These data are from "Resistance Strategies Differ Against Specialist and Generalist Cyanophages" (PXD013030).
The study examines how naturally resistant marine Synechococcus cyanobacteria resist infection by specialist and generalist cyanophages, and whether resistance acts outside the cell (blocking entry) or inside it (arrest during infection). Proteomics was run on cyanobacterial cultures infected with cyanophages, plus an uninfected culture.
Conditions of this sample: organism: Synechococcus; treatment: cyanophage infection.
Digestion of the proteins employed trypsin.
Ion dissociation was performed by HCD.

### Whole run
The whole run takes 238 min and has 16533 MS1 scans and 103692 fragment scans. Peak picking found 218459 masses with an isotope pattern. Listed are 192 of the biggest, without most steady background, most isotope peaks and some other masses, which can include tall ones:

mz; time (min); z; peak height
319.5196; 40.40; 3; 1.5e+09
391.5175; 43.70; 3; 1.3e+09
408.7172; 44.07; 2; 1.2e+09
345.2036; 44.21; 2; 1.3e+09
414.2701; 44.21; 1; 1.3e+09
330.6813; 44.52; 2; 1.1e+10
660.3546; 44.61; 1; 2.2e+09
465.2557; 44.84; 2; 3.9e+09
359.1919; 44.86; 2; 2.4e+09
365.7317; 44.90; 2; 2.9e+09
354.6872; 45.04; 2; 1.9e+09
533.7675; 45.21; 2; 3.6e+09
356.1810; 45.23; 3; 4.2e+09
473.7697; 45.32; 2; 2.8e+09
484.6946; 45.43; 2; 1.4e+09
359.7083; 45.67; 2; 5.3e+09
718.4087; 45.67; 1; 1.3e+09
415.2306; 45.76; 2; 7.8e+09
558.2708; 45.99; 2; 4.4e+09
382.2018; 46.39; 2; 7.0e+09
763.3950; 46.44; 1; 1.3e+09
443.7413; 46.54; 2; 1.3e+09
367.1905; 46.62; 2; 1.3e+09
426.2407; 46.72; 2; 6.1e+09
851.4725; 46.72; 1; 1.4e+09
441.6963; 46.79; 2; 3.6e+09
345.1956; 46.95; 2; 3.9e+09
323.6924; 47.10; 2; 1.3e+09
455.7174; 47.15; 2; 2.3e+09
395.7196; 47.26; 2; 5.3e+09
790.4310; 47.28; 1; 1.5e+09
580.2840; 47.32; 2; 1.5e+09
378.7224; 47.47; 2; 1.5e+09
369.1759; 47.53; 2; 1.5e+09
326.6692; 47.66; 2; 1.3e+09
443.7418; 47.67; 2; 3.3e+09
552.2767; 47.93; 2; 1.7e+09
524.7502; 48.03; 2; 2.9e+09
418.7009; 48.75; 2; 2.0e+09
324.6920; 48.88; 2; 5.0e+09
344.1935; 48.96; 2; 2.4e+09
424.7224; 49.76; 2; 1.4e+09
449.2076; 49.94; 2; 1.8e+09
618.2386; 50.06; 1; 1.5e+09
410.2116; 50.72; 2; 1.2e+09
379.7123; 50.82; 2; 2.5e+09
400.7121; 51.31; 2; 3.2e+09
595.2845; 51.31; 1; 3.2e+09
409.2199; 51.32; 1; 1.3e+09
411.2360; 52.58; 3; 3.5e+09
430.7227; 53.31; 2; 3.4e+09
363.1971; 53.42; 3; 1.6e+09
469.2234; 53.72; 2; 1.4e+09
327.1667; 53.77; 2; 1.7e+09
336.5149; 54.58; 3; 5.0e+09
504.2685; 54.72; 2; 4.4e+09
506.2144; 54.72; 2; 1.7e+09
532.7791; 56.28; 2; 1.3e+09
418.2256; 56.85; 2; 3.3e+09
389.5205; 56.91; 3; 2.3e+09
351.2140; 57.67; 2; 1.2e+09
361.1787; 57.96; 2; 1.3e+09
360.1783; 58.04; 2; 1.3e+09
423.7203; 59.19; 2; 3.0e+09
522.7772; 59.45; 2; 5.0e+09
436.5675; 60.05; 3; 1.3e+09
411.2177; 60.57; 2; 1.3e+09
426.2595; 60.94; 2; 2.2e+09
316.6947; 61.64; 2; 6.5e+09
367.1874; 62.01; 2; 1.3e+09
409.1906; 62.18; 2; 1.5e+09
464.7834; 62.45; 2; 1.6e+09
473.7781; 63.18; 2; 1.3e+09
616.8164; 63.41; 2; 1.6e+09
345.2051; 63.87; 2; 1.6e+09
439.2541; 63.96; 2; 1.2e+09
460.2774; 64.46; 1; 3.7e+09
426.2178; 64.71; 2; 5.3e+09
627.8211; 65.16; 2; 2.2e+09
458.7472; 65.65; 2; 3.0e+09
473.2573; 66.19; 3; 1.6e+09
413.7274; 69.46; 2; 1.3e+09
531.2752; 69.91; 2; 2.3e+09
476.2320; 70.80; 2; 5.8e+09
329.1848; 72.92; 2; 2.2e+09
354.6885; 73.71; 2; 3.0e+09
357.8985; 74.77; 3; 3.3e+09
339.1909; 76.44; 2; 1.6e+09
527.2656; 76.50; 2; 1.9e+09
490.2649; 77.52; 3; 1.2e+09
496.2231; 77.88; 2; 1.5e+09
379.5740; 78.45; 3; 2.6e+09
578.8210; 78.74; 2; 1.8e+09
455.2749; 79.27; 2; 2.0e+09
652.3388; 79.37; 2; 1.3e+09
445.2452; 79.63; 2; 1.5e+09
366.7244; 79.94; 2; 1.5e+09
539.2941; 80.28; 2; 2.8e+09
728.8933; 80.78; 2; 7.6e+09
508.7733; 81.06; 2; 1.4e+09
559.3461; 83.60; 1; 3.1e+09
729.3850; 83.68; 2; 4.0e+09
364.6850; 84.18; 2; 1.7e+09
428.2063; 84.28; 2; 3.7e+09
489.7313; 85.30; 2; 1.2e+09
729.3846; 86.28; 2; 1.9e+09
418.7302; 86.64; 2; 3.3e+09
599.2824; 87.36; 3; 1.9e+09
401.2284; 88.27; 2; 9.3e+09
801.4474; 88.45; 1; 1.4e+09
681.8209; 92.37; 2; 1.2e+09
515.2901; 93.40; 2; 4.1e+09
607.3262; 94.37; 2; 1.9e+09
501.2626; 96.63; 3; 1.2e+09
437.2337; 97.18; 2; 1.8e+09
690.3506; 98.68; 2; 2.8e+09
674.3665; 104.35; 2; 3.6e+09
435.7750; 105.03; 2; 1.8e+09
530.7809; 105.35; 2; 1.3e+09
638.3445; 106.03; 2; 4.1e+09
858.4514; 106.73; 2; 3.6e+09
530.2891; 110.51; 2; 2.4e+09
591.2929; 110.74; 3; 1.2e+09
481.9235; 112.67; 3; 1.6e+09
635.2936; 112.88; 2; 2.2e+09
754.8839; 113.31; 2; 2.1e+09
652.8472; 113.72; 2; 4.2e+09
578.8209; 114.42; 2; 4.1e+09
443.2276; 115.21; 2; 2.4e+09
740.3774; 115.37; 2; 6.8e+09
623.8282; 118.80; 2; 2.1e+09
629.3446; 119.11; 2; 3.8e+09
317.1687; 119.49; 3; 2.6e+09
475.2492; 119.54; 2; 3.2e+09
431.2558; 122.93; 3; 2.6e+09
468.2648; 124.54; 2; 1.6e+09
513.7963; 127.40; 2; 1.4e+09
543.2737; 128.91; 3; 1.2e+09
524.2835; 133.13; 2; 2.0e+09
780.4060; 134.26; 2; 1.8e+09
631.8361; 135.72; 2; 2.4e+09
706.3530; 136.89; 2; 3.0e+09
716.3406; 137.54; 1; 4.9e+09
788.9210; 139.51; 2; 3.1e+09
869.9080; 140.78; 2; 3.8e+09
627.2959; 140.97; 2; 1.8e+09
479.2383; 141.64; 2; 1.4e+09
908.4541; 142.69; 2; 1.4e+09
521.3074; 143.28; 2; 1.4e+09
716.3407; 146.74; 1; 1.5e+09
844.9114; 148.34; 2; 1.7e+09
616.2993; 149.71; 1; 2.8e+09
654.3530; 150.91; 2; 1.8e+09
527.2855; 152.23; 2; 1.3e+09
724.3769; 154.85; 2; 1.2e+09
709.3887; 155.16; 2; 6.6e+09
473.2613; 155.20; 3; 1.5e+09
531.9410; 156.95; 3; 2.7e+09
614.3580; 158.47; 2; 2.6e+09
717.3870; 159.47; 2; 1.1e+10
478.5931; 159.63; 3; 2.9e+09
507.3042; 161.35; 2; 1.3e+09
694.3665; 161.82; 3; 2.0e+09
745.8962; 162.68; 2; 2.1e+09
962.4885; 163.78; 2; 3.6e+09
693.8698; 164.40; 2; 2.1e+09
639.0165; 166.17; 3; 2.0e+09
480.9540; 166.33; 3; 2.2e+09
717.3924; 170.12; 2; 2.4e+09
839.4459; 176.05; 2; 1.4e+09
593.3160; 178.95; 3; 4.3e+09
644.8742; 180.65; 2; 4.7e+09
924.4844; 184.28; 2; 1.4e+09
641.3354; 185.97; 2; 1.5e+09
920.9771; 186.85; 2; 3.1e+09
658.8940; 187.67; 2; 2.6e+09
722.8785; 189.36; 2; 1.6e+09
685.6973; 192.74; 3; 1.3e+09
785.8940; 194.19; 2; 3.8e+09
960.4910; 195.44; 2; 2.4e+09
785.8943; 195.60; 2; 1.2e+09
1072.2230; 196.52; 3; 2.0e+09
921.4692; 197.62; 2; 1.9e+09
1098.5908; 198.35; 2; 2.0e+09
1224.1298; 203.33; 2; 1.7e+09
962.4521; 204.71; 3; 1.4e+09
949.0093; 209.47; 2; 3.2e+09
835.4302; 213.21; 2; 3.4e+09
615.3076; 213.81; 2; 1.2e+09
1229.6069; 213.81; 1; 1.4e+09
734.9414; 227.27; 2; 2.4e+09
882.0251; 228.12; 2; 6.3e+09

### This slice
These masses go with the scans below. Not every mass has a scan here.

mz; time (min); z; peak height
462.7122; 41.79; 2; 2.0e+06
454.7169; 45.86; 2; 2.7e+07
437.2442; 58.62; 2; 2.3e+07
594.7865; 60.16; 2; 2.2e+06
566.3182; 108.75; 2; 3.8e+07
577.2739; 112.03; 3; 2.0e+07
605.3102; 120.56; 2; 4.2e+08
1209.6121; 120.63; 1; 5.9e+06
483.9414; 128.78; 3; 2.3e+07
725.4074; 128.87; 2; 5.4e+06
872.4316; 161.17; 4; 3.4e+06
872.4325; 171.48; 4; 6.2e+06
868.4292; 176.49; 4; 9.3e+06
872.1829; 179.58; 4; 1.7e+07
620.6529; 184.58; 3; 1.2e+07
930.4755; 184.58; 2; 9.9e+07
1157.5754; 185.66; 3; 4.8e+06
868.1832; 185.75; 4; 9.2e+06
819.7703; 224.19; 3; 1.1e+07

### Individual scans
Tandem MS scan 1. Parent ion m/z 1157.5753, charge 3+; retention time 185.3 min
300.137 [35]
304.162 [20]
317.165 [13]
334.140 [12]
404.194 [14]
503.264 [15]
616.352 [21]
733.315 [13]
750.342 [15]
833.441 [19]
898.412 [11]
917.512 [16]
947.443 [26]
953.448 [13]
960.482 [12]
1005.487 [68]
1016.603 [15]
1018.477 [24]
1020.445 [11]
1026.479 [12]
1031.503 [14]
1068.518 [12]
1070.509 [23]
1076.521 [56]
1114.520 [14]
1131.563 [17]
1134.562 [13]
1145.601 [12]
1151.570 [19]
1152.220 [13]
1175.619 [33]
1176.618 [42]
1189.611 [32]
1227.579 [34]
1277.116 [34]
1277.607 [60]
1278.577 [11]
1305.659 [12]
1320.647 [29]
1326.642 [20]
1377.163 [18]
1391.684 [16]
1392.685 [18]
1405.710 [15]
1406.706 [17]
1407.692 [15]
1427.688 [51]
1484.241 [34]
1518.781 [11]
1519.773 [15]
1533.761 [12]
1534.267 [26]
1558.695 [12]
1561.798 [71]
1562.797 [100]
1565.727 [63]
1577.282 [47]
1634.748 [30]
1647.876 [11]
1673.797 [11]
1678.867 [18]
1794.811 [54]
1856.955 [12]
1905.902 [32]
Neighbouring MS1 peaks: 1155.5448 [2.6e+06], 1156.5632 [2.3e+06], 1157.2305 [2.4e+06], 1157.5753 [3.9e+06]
Annotated peaks: y_25++ isotope at 1277.61, y_28++ at 1427.69, y_31++ at 1577.28, b_2-H2O at 300.14, y_29++ at 1484.24, y_24++ at 1227.58, y_25++ at 1277.12, y_30++ isotope at 1534.27, y_19-NH3++ at 1018.48, y_20++ at 1070.51, y_26++ at 1326.64, prec-H2O+++ at 1151.57, y_27++ at 1377.16, y_10 at 1134.56, y_30++ at 1533.76
Sequence: (+42.01)-M(+15.99)KSVITTVVGAADSASRFPSASDMESVQGSIQR (good)

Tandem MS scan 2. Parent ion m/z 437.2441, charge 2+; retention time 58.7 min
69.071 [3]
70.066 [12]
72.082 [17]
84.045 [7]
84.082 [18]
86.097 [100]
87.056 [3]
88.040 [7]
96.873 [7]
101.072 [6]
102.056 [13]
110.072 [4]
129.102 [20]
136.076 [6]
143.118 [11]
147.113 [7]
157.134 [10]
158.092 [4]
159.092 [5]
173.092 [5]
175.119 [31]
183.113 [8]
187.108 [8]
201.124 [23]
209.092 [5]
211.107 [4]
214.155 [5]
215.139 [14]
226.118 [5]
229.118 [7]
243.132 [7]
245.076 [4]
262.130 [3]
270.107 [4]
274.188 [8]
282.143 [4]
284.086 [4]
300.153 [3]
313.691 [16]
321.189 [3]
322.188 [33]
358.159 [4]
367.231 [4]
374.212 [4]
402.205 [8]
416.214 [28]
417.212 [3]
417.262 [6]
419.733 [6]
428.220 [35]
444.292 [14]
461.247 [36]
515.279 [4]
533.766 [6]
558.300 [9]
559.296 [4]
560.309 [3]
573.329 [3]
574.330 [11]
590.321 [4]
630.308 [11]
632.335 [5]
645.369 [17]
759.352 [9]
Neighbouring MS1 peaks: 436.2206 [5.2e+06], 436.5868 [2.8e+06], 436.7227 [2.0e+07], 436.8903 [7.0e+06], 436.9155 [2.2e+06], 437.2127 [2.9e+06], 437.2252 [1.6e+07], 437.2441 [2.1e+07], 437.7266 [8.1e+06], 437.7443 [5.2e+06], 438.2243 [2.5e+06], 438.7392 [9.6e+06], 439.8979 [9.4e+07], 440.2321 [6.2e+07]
Annotated peaks: Imm-L/I at 86.10, y_4 at 461.25, y_1 at 175.12, a_2 at 201.12, y_6 at 645.37, Imm-V at 72.08, a_1 at 102.06, y_5 at 574.33, Imm-E-H2O at 84.05, b_2 at 229.12, Imm-Q at 101.07, b_3-H2O at 282.14, y_1-NH3 at 158.09, y_3 at 374.21, b_2-H2O at 211.11, b_3 at 300.15
Sequence: EVAISAQR (firm)
Another precursor seems to contribute: IEDVPGDK (2+), giving y_1 at 147.11, b_2 at 243.13, b_3 at 358.16, y_4 at 416.21, y_5 at 515.28, y_6 at 630.31, y_7 at 759.35

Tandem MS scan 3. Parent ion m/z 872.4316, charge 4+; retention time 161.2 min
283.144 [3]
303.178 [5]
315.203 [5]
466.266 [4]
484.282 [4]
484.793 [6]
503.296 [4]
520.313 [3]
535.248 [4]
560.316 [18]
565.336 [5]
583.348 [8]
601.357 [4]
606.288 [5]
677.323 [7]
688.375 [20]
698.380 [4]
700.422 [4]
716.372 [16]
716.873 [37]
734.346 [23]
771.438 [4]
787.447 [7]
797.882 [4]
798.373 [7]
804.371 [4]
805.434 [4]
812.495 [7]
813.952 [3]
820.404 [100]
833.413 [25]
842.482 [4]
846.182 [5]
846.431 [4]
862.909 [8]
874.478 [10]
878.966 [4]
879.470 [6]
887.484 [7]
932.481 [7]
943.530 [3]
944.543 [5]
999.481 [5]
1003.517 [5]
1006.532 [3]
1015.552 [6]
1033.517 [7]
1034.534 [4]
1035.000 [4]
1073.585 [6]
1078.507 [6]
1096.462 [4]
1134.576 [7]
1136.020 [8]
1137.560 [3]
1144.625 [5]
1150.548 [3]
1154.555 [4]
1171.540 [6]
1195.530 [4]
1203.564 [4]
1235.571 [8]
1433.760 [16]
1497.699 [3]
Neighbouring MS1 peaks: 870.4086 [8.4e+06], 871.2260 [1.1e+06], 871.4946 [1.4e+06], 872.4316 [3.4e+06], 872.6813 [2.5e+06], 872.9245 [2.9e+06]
Against scan 1, this peptide measures about 15.99 Da heavier. Moved by the same mass, divided by the ion's charge: scan 1's y_10 to 1150.55, y_20++ to 1078.51, y_24++ to 1235.57.
Annotated peaks: y_6 at 688.38, y_5 at 560.32, y_8 at 874.48, y_21++ at 1136.02, y_24++ at 1235.57, y_7 at 787.45, y_20++ at 1078.51, y_22++ at 1171.54, int. KSV at 315.20, y_9 at 1003.52, y_18++ at 999.48, y_2 at 303.18, y_4 at 503.30, y_19++ at 1035.00, y_15++ at 804.37, y_24-CH4SO++ at 1203.56, y_10 at 1150.55
Sequence: (+42.01)-M(+15.99)KSVITTVVGAADSASRFPSASDM(+15.99)ESVQGSIQR (good) or M(+15.99)K(+42.01)SVITTVVGAADSASRFPSASDM(+15.99)ESVQGSIQR (speculative)

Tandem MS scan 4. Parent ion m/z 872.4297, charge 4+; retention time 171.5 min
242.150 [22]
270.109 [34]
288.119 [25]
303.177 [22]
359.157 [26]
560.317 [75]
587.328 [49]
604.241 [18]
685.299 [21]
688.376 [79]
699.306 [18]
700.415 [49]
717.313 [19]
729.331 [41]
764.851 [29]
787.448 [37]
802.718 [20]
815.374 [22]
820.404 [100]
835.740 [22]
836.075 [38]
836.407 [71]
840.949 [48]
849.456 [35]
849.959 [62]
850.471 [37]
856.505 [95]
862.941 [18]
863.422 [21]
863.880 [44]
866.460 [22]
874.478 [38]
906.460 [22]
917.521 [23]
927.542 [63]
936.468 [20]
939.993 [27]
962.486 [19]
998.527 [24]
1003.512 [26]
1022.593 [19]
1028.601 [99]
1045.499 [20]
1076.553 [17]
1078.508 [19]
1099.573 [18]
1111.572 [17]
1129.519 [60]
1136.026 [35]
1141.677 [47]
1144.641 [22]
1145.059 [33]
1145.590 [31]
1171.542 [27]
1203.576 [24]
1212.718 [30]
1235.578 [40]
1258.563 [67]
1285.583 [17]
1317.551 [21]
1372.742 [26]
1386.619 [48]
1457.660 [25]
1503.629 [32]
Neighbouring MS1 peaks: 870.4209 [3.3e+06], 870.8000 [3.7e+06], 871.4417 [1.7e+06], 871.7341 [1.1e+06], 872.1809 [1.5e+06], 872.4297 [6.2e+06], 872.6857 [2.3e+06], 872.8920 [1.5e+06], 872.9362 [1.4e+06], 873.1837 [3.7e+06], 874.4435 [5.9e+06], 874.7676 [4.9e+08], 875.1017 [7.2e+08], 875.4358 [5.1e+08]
Same precursor as scan 3, but 10 min later. The peaks in common include scan 3's y_6, y_7, y_8, y_9, y_20++, y_21++, y_22++ and y_24++.
Annotated peaks: y_6 at 688.38, y_5 at 560.32, y_24++ at 1235.58, y_8 at 874.48, y_7 at 787.45, y_21++ at 1136.03, y_22++ at 1171.54, y_9 at 1003.51, y_24-CH4SO++ at 1203.58, y_2 at 303.18, y_20++ at 1078.51, b_22++ at 1111.57
Sequence: (+42.01)-M(+15.99)KSVITTVVGAADSASRFPSASDM(+15.99)ESVQGSIQR (fair) or M(+15.99)K(+42.01)SVITTVVGAADSASRFPSASDM(+15.99)ESVQGSIQR (speculative)

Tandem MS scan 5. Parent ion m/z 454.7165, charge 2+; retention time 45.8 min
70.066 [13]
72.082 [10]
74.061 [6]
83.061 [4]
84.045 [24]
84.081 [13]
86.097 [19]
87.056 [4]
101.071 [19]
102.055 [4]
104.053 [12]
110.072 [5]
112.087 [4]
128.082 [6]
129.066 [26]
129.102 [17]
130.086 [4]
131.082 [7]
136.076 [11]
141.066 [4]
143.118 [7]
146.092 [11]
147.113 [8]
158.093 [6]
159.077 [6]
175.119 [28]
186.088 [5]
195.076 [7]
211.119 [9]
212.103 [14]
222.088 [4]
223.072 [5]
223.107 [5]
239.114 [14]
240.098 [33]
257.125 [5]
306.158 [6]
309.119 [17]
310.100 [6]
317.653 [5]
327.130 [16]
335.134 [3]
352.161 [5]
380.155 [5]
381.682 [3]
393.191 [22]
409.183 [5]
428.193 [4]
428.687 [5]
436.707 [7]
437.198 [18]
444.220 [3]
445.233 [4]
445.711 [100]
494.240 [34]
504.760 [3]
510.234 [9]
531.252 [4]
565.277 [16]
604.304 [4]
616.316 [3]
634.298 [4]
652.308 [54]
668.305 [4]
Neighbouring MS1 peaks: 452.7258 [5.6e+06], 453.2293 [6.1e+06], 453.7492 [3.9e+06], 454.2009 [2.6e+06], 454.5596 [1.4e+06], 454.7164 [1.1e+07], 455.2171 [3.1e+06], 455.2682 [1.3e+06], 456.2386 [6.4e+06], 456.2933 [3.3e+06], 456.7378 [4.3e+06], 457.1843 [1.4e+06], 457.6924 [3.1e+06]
Annotated peaks: prec-H2O++ at 445.71, y_6 at 652.31, y_4 at 494.24, b_2-NH3 at 240.10, y_1 at 175.12, Imm-Q-NH3 at 84.05, y_3 at 393.19, a_1 at 101.07, b_3-NH3 at 327.13, y_5 at 565.28, b_2-H2O at 239.11, Imm-M at 104.05, int. SA-CO at 131.08, Imm-T at 74.06, int. SA at 159.08, y_2 at 306.16, y_1-NH3 at 158.09, b_2 at 257.13, y_6-H2O++ at 317.65, int. SA-H2O at 141.07, y_6-H2O at 634.30, Imm-R-NH3 at 112.09, y_7-H2O++ at 381.68
Sequence: QQSATSMR (firm)

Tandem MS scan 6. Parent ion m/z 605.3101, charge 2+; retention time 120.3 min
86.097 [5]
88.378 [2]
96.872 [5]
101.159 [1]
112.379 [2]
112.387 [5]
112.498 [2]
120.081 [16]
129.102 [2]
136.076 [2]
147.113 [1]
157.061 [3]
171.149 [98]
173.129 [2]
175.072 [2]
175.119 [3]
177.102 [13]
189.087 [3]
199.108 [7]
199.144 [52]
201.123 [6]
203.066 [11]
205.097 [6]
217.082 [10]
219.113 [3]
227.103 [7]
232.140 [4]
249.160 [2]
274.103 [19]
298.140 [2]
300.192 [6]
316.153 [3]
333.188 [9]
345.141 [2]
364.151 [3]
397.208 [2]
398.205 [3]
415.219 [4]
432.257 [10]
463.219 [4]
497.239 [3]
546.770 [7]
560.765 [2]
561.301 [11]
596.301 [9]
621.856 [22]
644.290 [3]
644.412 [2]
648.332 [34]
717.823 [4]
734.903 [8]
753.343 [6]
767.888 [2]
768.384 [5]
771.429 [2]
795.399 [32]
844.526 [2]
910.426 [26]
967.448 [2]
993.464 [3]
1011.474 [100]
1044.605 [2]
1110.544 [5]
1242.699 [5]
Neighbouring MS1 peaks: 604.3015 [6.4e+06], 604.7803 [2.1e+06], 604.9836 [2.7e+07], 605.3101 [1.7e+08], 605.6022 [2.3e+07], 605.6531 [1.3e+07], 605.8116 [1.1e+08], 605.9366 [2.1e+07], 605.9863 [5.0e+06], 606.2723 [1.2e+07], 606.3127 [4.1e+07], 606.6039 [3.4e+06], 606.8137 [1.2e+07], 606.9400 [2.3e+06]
Annotated peaks: y_9 at 1011.47, a_2 at 171.15, b_2 at 199.14, y_6 at 648.33, y_7 at 795.40, y_8 at 910.43, Imm-F at 120.08, y_5 at 561.30, int. TD at 217.08, y_4 at 432.26, prec-H2O++ at 596.30, y_3 at 333.19, y_10-H2O++ at 546.77, int. VT at 201.12, b_3 at 300.19, y_10 at 1110.54, y_2 at 232.14, b_4 at 415.22, int. VTDF at 463.22, y_6-NH3++ at 316.15, int. TDF at 364.15, int. TD-CO at 189.09, y_9-H2O at 993.46, y_1 at 175.12, y_9-H2O++ at 497.24, y_7++ at 398.21, b_4-H2O at 397.21, int. VT-CO at 173.13
Sequence: VVTDFSEVTGR (firm)

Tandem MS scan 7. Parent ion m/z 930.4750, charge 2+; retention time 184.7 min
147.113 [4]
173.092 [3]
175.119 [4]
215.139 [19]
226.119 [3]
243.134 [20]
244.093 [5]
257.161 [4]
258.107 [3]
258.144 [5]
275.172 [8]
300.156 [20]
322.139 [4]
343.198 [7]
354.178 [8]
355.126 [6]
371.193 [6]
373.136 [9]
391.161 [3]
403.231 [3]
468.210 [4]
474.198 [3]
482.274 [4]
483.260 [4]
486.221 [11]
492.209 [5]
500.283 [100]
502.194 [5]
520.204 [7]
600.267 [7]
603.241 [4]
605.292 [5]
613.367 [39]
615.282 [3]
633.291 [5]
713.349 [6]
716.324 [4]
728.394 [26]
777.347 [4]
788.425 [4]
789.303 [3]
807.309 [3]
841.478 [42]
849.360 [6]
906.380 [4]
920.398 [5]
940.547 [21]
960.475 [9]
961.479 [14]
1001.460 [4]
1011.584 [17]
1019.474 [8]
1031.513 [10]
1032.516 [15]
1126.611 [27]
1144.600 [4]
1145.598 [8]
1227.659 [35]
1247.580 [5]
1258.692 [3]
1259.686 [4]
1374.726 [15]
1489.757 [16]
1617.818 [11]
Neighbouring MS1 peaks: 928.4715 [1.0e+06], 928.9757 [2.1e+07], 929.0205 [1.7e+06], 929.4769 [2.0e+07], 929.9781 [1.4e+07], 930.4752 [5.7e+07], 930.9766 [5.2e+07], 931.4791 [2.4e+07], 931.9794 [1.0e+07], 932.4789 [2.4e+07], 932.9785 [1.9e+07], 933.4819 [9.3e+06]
Annotated peaks: y_4 at 500.28, y_7 at 841.48, y_5 at 613.37, y_11 at 1227.66, y_10 at 1126.61, y_6 at 728.39, y_8 at 940.55, b_2 at 243.13, b_3 at 300.16, a_2 at 215.14, y_9 at 1011.58, y_13 at 1489.76, y_12 at 1374.73, b_5 at 486.22, y_15 at 1617.82, int. EGAD at 373.14, b_10 at 1019.47, int. PQQ at 354.18, y_2 at 275.17, a_4 at 343.20, b_4 at 371.19, b_8 at 849.36, b_9 at 920.40, b_12 at 1247.58, a_6 at 605.29, b_6 at 633.29, y_2-NH3 at 258.14, int. GAD at 244.09, b_5-H2O at 468.21, y_4-H2O at 482.27, y_1 at 147.11, y_4-NH3 at 483.26, b_7-H2O at 716.32, y_2-H2O at 257.16, b_10-H2O at 1001.46, y_3 at 403.23, int. GADF at 391.16, int. PQ at 226.12, int. EGA at 258.11, b_6-H2O at 615.28
Sequence: IEGADFTDAVLDLPQQK (firm)

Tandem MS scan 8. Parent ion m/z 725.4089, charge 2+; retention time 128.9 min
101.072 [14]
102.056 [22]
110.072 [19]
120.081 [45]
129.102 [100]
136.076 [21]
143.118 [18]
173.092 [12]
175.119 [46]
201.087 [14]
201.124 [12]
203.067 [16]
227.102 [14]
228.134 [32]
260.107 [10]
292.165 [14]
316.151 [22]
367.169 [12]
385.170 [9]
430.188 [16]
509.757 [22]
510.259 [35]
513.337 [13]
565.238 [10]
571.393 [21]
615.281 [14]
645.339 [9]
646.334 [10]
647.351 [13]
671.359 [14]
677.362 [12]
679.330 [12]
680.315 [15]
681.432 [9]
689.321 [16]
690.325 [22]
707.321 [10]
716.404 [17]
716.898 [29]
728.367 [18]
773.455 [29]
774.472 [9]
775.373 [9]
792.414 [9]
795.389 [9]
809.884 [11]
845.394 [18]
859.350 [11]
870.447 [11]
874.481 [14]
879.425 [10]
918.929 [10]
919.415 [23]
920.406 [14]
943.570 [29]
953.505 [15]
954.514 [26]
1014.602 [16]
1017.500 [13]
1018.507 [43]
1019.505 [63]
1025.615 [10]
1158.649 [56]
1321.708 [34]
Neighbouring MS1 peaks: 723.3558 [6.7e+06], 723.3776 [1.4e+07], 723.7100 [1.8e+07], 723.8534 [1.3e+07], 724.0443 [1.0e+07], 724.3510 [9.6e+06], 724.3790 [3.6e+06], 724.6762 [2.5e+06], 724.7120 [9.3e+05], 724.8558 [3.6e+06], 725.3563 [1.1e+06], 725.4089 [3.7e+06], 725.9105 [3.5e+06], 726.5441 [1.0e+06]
Annotated peaks: y_12 at 1158.65, y_1 at 175.12, y_13 at 1321.71, y_9 at 943.57, prec-NH3++ at 716.90, y_7 at 773.46, int. ISD at 316.15, y_5 at 571.39, Imm-Y at 136.08, prec-H2O++ at 716.40, y_10 at 1014.60, b_2 at 292.17, b_7 at 677.36, b_9 at 879.43
Sequence: KYGSAGISDVLIAR (firm)

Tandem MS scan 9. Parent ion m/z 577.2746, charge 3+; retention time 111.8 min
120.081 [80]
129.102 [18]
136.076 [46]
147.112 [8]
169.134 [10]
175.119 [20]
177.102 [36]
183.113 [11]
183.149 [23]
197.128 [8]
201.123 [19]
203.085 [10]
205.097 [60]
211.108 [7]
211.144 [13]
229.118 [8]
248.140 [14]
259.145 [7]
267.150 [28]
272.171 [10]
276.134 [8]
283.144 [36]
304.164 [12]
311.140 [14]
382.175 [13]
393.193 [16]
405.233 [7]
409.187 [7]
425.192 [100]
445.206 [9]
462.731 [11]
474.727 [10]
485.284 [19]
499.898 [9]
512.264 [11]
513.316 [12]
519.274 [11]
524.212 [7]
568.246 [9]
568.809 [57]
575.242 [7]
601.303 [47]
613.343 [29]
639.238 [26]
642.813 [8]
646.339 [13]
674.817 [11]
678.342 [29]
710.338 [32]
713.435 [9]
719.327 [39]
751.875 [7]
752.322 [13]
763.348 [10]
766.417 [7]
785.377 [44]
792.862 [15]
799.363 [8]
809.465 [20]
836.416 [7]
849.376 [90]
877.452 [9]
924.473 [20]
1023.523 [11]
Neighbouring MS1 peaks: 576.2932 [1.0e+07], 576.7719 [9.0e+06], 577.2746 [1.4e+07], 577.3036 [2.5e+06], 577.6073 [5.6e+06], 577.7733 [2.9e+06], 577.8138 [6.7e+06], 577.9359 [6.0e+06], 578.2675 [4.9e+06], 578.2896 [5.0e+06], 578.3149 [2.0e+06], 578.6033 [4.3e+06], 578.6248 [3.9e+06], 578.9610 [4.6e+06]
Annotated peaks: Imm-F at 120.08, y_10++ at 601.30, Imm-Y at 136.08, a_2 at 283.14, y_12++ at 710.34, y_12-CH4SO++ at 678.34, y_1 at 175.12, b_2 at 311.14, b_3 at 382.18, y_11++ at 674.82
Sequence: YFAM(+15.99)PPM(+15.99)SLEEARR (good)
Another precursor seems to contribute: GFVPIDDSM(+15.99)R (2+), giving b_2 at 205.10, b_3 at 304.16, y_3 at 409.19, y_4 at 524.21, y_5 at 639.24, y_6 at 752.32, y_7 at 849.38

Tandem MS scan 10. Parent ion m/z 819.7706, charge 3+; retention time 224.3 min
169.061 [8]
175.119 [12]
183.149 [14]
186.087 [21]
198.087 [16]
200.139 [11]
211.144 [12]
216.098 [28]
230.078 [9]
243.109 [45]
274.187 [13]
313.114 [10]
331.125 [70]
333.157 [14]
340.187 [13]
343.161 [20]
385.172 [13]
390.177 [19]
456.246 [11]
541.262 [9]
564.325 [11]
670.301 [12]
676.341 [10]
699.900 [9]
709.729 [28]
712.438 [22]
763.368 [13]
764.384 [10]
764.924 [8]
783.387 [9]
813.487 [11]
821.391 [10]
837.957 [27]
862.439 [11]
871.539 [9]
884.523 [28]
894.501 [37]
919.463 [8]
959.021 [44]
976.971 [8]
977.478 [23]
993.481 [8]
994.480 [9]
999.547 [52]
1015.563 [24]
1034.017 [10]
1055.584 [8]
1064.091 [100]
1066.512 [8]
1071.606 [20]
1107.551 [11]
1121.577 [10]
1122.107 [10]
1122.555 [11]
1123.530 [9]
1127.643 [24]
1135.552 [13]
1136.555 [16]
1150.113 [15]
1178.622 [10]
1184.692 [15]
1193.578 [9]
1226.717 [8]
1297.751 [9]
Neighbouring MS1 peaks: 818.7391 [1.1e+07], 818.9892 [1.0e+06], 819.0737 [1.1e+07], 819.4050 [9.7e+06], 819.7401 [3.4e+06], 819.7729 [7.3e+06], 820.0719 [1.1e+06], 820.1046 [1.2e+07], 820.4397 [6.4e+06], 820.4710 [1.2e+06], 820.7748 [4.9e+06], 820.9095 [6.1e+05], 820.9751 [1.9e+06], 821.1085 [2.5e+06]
Annotated peaks: y_19++ at 1064.09, b_4 at 331.13, y_9 at 999.55, y_17++ at 959.02, y_16++ at 894.50, y_8 at 884.52, b_3 at 216.10, y_15++ at 837.96, y_10 at 1127.64, y_18++ at 1015.56, y_6 at 712.44, b_3-H2O at 198.09, y_21++ at 1150.11, int. PL-CO at 183.15, int. PLE at 340.19, int. N(+0.98)ATP at 385.17, y_2 at 274.19, b_7 at 670.30, int. PL at 211.14, y_1 at 175.12, y_10++ at 564.33, y_7 at 813.49, y_22++ at 1178.62, b_4-H2O at 313.11, y_13++ at 699.90, b_8 at 783.39, int. GGD at 230.08, b_6 at 541.26, y_12 at 1297.75, y_11 at 1226.72, y_19-NH3++ at 1055.58
Sequence: TGGDPLELFETAVKN(+0.98)ATPLVEVR (firm)

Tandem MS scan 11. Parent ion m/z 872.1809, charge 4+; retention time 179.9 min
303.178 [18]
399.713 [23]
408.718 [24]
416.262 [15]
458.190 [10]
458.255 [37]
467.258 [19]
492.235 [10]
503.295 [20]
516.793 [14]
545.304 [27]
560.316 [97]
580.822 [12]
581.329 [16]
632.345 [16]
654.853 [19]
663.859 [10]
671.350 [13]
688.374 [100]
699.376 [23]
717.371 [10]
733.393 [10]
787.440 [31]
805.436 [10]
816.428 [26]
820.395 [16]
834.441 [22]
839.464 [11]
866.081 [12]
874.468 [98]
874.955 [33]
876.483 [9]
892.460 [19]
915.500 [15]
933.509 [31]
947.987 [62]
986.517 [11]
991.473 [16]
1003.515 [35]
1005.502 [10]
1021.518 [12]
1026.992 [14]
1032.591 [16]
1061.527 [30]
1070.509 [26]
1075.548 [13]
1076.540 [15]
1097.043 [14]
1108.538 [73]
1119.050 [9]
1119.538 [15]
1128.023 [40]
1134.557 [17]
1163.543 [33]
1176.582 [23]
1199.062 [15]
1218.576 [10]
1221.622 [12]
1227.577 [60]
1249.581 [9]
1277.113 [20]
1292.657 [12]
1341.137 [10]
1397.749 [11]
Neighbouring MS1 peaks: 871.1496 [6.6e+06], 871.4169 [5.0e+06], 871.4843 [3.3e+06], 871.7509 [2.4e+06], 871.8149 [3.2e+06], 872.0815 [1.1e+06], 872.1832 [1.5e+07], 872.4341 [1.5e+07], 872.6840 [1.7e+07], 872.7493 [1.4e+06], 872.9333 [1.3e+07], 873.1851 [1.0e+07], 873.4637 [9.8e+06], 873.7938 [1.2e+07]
Compared with scan 3, this peptide measures about 1.00 Da lighter. The peaks in common include scan 3's y_2, y_4, y_5, y_6, y_7, y_8 and y_9.
Annotated peaks: y_6 at 688.37, y_8 at 874.47, y_5 at 560.32, b_18++ at 947.99, y_24++ at 1227.58, y_21++ at 1128.02, b_8-H2O++ at 458.26, y_9 at 1003.52, y_22++ at 1163.54, y_7 at 787.44, b_8 at 933.51, b_10++ at 545.30, y_20++ at 1070.51, b_7-H2O at 816.43, b_7-H2O++ at 408.72, b_23++ at 1176.58, b_7 at 834.44, y_4 at 503.30, y_25++ at 1277.11, b_8++ at 467.26, y_2 at 303.18, y_10 at 1134.56, b_11++ isotope at 581.33, y_18++ at 991.47, b_5 at 632.35, y_23++ at 1199.06, y_3 at 416.26, b_8-H2O at 915.50, b_9++ at 516.79, y_19++ at 1026.99, b_21++ at 1075.55, y_6-NH3 at 671.35, b_11++ at 580.82, b_6 at 733.39, b_26-H2O++ at 1341.14, int. PSASD at 458.19, b_14++ at 717.37, y_24-H2O++ at 1218.58, y_11 at 1249.58
Sequence: M(+15.99)K(+57.02)SVITTVVGAADSASRFPSASDMESVQGSIQR (tentative)

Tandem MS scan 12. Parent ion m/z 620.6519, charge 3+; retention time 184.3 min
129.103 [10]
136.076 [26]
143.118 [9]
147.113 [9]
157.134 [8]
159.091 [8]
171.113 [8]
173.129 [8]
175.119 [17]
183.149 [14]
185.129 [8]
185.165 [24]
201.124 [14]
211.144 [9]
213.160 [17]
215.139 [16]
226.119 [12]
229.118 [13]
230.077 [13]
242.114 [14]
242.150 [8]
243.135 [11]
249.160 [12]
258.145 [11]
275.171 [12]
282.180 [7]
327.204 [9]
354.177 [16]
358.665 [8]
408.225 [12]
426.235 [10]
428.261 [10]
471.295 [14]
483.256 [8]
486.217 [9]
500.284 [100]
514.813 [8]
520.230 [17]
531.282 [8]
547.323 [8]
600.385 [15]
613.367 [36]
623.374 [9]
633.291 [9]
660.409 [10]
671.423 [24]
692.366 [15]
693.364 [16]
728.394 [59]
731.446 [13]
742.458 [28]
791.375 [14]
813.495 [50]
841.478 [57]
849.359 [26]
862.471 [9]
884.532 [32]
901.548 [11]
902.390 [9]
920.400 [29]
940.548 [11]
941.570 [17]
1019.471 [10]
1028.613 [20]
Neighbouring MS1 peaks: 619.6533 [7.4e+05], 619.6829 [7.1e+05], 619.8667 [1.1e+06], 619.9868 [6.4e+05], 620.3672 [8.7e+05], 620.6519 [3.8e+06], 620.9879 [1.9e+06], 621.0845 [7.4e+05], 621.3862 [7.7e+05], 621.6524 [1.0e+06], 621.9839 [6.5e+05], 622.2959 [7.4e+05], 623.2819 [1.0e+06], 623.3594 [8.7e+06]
The same neutral mass as scan 7, in a different charge state and at about the same time. Shared peaks include that scan's b_10, y_1, y_2, y_4, y_5, y_6, y_7 and y_8.
Annotated peaks: y_4 at 500.28, y_6 at 728.39, y_7 at 841.48, y_5 at 613.37, b_9 at 920.40, b_8 at 849.36, a_2 at 215.14, int. PQQ at 354.18, y_2 at 275.17, b_2 at 243.14, y_8 at 940.55, y_2-NH3 at 258.15, y_1-H2O at 129.10, b_10 at 1019.47, b_9-H2O at 902.39, y_1 at 147.11, b_5 at 486.22, b_6 at 633.29, y_4-NH3 at 483.26
Sequence: IEGADFTDAVLDLPQQK (firm)
Another precursor seems to contribute: SGPLAAAAGLLAAR (2+), giving y_1 at 175.12, b_3 at 242.11, b_5 at 426.24, y_6 at 600.39, y_7 at 671.42, y_8 at 742.46, y_9 at 813.50, y_10 at 884.53

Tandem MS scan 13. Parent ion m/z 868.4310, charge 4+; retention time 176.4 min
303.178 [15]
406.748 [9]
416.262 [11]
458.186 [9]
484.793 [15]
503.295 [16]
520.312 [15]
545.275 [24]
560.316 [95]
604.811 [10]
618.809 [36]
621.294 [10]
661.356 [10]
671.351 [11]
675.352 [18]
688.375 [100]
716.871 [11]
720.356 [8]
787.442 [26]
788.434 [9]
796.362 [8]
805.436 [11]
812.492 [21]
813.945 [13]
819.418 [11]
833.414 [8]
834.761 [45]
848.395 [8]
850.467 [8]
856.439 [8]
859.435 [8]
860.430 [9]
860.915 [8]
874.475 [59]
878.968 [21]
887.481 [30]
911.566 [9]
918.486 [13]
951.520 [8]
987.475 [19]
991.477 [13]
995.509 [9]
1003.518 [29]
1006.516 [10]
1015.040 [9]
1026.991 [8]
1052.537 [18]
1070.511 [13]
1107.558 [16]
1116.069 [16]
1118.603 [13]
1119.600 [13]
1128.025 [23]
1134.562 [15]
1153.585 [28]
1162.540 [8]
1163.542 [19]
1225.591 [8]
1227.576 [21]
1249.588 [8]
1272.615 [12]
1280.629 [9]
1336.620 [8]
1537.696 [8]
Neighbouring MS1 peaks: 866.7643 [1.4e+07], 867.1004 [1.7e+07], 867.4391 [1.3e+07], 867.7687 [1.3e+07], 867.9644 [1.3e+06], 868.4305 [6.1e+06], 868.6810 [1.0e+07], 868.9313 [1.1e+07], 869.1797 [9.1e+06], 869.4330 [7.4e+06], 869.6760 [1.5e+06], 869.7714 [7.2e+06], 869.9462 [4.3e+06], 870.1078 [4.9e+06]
The same neutral mass as scan 1, in a different charge state, but 9 min earlier. The peaks in common include that scan's y_10, y_20++ and y_24++.
Annotated peaks: y_6 at 688.38, y_5 at 560.32, y_8 at 874.48, y_9 at 1003.52, y_7 at 787.44, y_21++ at 1128.03, y_24++ at 1227.58, y_22++ at 1163.54, y_4 at 503.30, y_2 at 303.18, y_10 at 1134.56, y_18++ at 991.48, y_20++ at 1070.51, y_6-NH3 at 671.35, y_3 at 416.26, int. PSASD at 458.19, b_24-H2O++ at 1225.59, y_12 at 1336.62, y_19++ at 1026.99, y_11 at 1249.59
Sequence: (+42.01)-M(+15.99)KSVITTVVGAADSASRFPSASDMESVQGSIQR (good) or M(+15.99)K(+42.01)SVITTVVGAADSASRFPSASDMESVQGSIQR (speculative)

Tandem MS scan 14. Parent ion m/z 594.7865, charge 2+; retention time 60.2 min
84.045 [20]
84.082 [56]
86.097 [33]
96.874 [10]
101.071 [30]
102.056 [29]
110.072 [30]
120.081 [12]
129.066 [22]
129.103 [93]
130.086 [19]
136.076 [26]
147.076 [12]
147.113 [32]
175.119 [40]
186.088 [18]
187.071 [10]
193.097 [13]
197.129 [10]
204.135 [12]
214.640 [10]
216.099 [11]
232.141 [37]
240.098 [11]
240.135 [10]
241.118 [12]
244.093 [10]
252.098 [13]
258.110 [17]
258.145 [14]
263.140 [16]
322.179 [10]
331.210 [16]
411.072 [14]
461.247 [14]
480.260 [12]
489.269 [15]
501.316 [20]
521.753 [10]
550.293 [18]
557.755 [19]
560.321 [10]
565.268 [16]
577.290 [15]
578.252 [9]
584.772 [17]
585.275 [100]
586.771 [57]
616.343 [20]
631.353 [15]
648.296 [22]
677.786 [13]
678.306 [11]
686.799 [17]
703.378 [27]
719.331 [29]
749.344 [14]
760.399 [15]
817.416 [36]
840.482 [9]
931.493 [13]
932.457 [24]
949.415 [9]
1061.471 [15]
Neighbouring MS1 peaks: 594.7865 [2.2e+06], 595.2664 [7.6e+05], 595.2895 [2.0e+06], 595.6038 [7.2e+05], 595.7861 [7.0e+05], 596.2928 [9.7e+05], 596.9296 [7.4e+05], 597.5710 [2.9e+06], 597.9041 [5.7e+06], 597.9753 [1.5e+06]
Annotated peaks: y_1 at 175.12, y_2 at 232.14, y_8 at 817.42, Imm-L/I at 86.10, a_2 at 101.07, Imm-E at 102.06, y_7 at 703.38, b_2 at 129.07, Imm-E-H2O at 84.05, y_6 at 616.34, y_5 at 501.32, b_3 at 186.09, y_3 at 331.21, int. GGE at 244.09, y_11-H2O++ at 521.75
Sequence: AGGGENSDGLVGR (firm)

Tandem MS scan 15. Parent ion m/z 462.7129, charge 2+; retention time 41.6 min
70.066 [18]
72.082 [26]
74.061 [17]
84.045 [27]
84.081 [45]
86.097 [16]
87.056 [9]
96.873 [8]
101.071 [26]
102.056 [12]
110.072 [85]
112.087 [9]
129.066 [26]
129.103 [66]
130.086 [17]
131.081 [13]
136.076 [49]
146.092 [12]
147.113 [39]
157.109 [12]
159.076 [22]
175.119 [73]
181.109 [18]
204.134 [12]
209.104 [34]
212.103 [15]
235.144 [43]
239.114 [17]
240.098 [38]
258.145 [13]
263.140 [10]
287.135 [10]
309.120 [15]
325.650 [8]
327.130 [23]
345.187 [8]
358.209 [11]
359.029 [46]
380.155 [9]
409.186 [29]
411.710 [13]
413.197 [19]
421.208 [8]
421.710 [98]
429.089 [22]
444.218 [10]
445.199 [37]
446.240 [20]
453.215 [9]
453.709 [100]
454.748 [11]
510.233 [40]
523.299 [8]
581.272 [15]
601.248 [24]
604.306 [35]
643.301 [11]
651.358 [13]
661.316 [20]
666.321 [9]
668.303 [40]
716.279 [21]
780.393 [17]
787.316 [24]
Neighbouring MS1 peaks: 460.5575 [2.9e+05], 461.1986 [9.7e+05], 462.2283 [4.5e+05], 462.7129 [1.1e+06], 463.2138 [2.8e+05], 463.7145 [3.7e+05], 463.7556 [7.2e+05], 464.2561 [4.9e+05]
Against scan 5, the neutral mass is about 15.99 Da heavier. Recurring here: scan 5's y_1. Shifted by that mass: that scan's y_3 to 409.19, y_4 to 510.23, y_5 to 581.27, y_6 to 668.30.
Annotated peaks: prec-H2O++ at 453.71, y_1 at 175.12, y_6 at 668.30, y_4 at 510.23, b_2-NH3 at 240.10, y_6-CH4SO at 604.31, y_3 at 409.19, Imm-Q-NH3 at 84.05, a_1 at 101.07, b_3-NH3 at 327.13, Imm-T at 74.06, b_2-H2O at 239.11, y_5 at 581.27, y_1-H2O at 157.11, int. QSA at 287.14, Imm-R-NH3 at 112.09, y_6-H2O++ at 325.65, y_3-CH4SO at 345.19
Sequence: QQSATSM(+15.99)R (firm)

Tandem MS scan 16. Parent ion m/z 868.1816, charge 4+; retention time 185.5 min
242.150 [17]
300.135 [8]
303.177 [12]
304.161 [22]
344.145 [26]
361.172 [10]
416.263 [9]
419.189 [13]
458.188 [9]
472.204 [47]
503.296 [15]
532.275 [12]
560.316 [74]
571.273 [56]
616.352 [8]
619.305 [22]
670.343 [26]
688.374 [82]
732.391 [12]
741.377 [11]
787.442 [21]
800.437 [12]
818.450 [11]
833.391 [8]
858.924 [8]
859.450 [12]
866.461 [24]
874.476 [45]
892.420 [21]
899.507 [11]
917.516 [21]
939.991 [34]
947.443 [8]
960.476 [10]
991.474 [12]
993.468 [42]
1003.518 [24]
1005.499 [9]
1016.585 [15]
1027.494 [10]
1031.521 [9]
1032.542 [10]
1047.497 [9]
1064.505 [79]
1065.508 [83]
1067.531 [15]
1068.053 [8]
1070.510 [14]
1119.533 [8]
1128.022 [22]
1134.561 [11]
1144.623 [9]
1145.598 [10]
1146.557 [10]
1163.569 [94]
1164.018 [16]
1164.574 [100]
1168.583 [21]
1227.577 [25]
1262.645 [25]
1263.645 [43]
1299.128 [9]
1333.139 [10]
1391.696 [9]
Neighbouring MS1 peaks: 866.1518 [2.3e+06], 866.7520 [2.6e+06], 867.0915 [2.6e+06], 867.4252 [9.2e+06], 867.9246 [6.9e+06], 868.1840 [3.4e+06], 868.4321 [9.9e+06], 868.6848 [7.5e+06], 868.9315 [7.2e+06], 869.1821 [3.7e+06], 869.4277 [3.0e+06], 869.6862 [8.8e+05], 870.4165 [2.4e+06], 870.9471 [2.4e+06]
Annotated peaks: y_6 at 688.37, y_5 at 560.32, y_8 at 874.48, b_18++ at 939.99, y_24++ at 1227.58, b_17++ at 866.46, y_9 at 1003.52, y_21++ at 1128.02, b_23++ at 1168.58, y_7 at 787.44, b_8 at 917.52, y_4 at 503.30, b_9 at 1016.59, y_20++ at 1070.51, y_18++ at 991.47, b_7-H2O at 800.44, y_2 at 303.18, y_10 at 1134.56, b_7 at 818.45, b_8-H2O at 899.51, b_26-H2O++ at 1333.14, int. PSASD at 458.19, y_3 at 416.26, b_5 at 616.35, b_2-NH3 at 300.14
Sequence: MK(+57.02)SVITTVVGAADSASRFPSASDMESVQGSIQR (tentative) or (+57.02)-MKSVITTVVGAADSASRFPSASDMESVQGSIQR (speculative) or M(+57.02)KSVITTVVGAADSASRFPSASDMESVQGSIQR (speculative)

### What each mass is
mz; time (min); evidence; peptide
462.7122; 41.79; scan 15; QQSATSM(+15.99)R
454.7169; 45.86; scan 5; QQSATSMR
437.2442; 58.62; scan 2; EVAISAQR
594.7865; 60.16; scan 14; AGGGENSDGLVGR
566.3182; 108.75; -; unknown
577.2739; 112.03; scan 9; YFAM(+15.99)PPM(+15.99)SLEEARR
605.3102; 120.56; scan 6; VVTDFSEVTGR
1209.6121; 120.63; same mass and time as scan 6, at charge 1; VVTDFSEVTGR
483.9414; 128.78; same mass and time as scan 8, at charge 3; KYGSAGISDVLIAR
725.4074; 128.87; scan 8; KYGSAGISDVLIAR
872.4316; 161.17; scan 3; (+42.01)-M(+15.99)KSVITTVVGAADSASRFPSASDM(+15.99)ESVQGSIQR (site uncertain)
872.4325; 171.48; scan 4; (+42.01)-M(+15.99)KSVITTVVGAADSASRFPSASDM(+15.99)ESVQGSIQR (site uncertain)
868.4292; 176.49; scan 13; (+42.01)-M(+15.99)KSVITTVVGAADSASRFPSASDMESVQGSIQR (site uncertain)
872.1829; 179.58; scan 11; M(+15.99)K(+57.02)SVITTVVGAADSASRFPSASDMESVQGSIQR (uncertain)
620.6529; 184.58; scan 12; IEGADFTDAVLDLPQQK
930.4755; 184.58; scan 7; IEGADFTDAVLDLPQQK
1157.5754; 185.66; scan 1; (+42.01)-M(+15.99)KSVITTVVGAADSASRFPSASDMESVQGSIQR
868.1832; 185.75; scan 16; MK(+57.02)SVITTVVGAADSASRFPSASDMESVQGSIQR (only a guess)
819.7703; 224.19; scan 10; TGGDPLELFETAVKN(+0.98)ATPLVEVR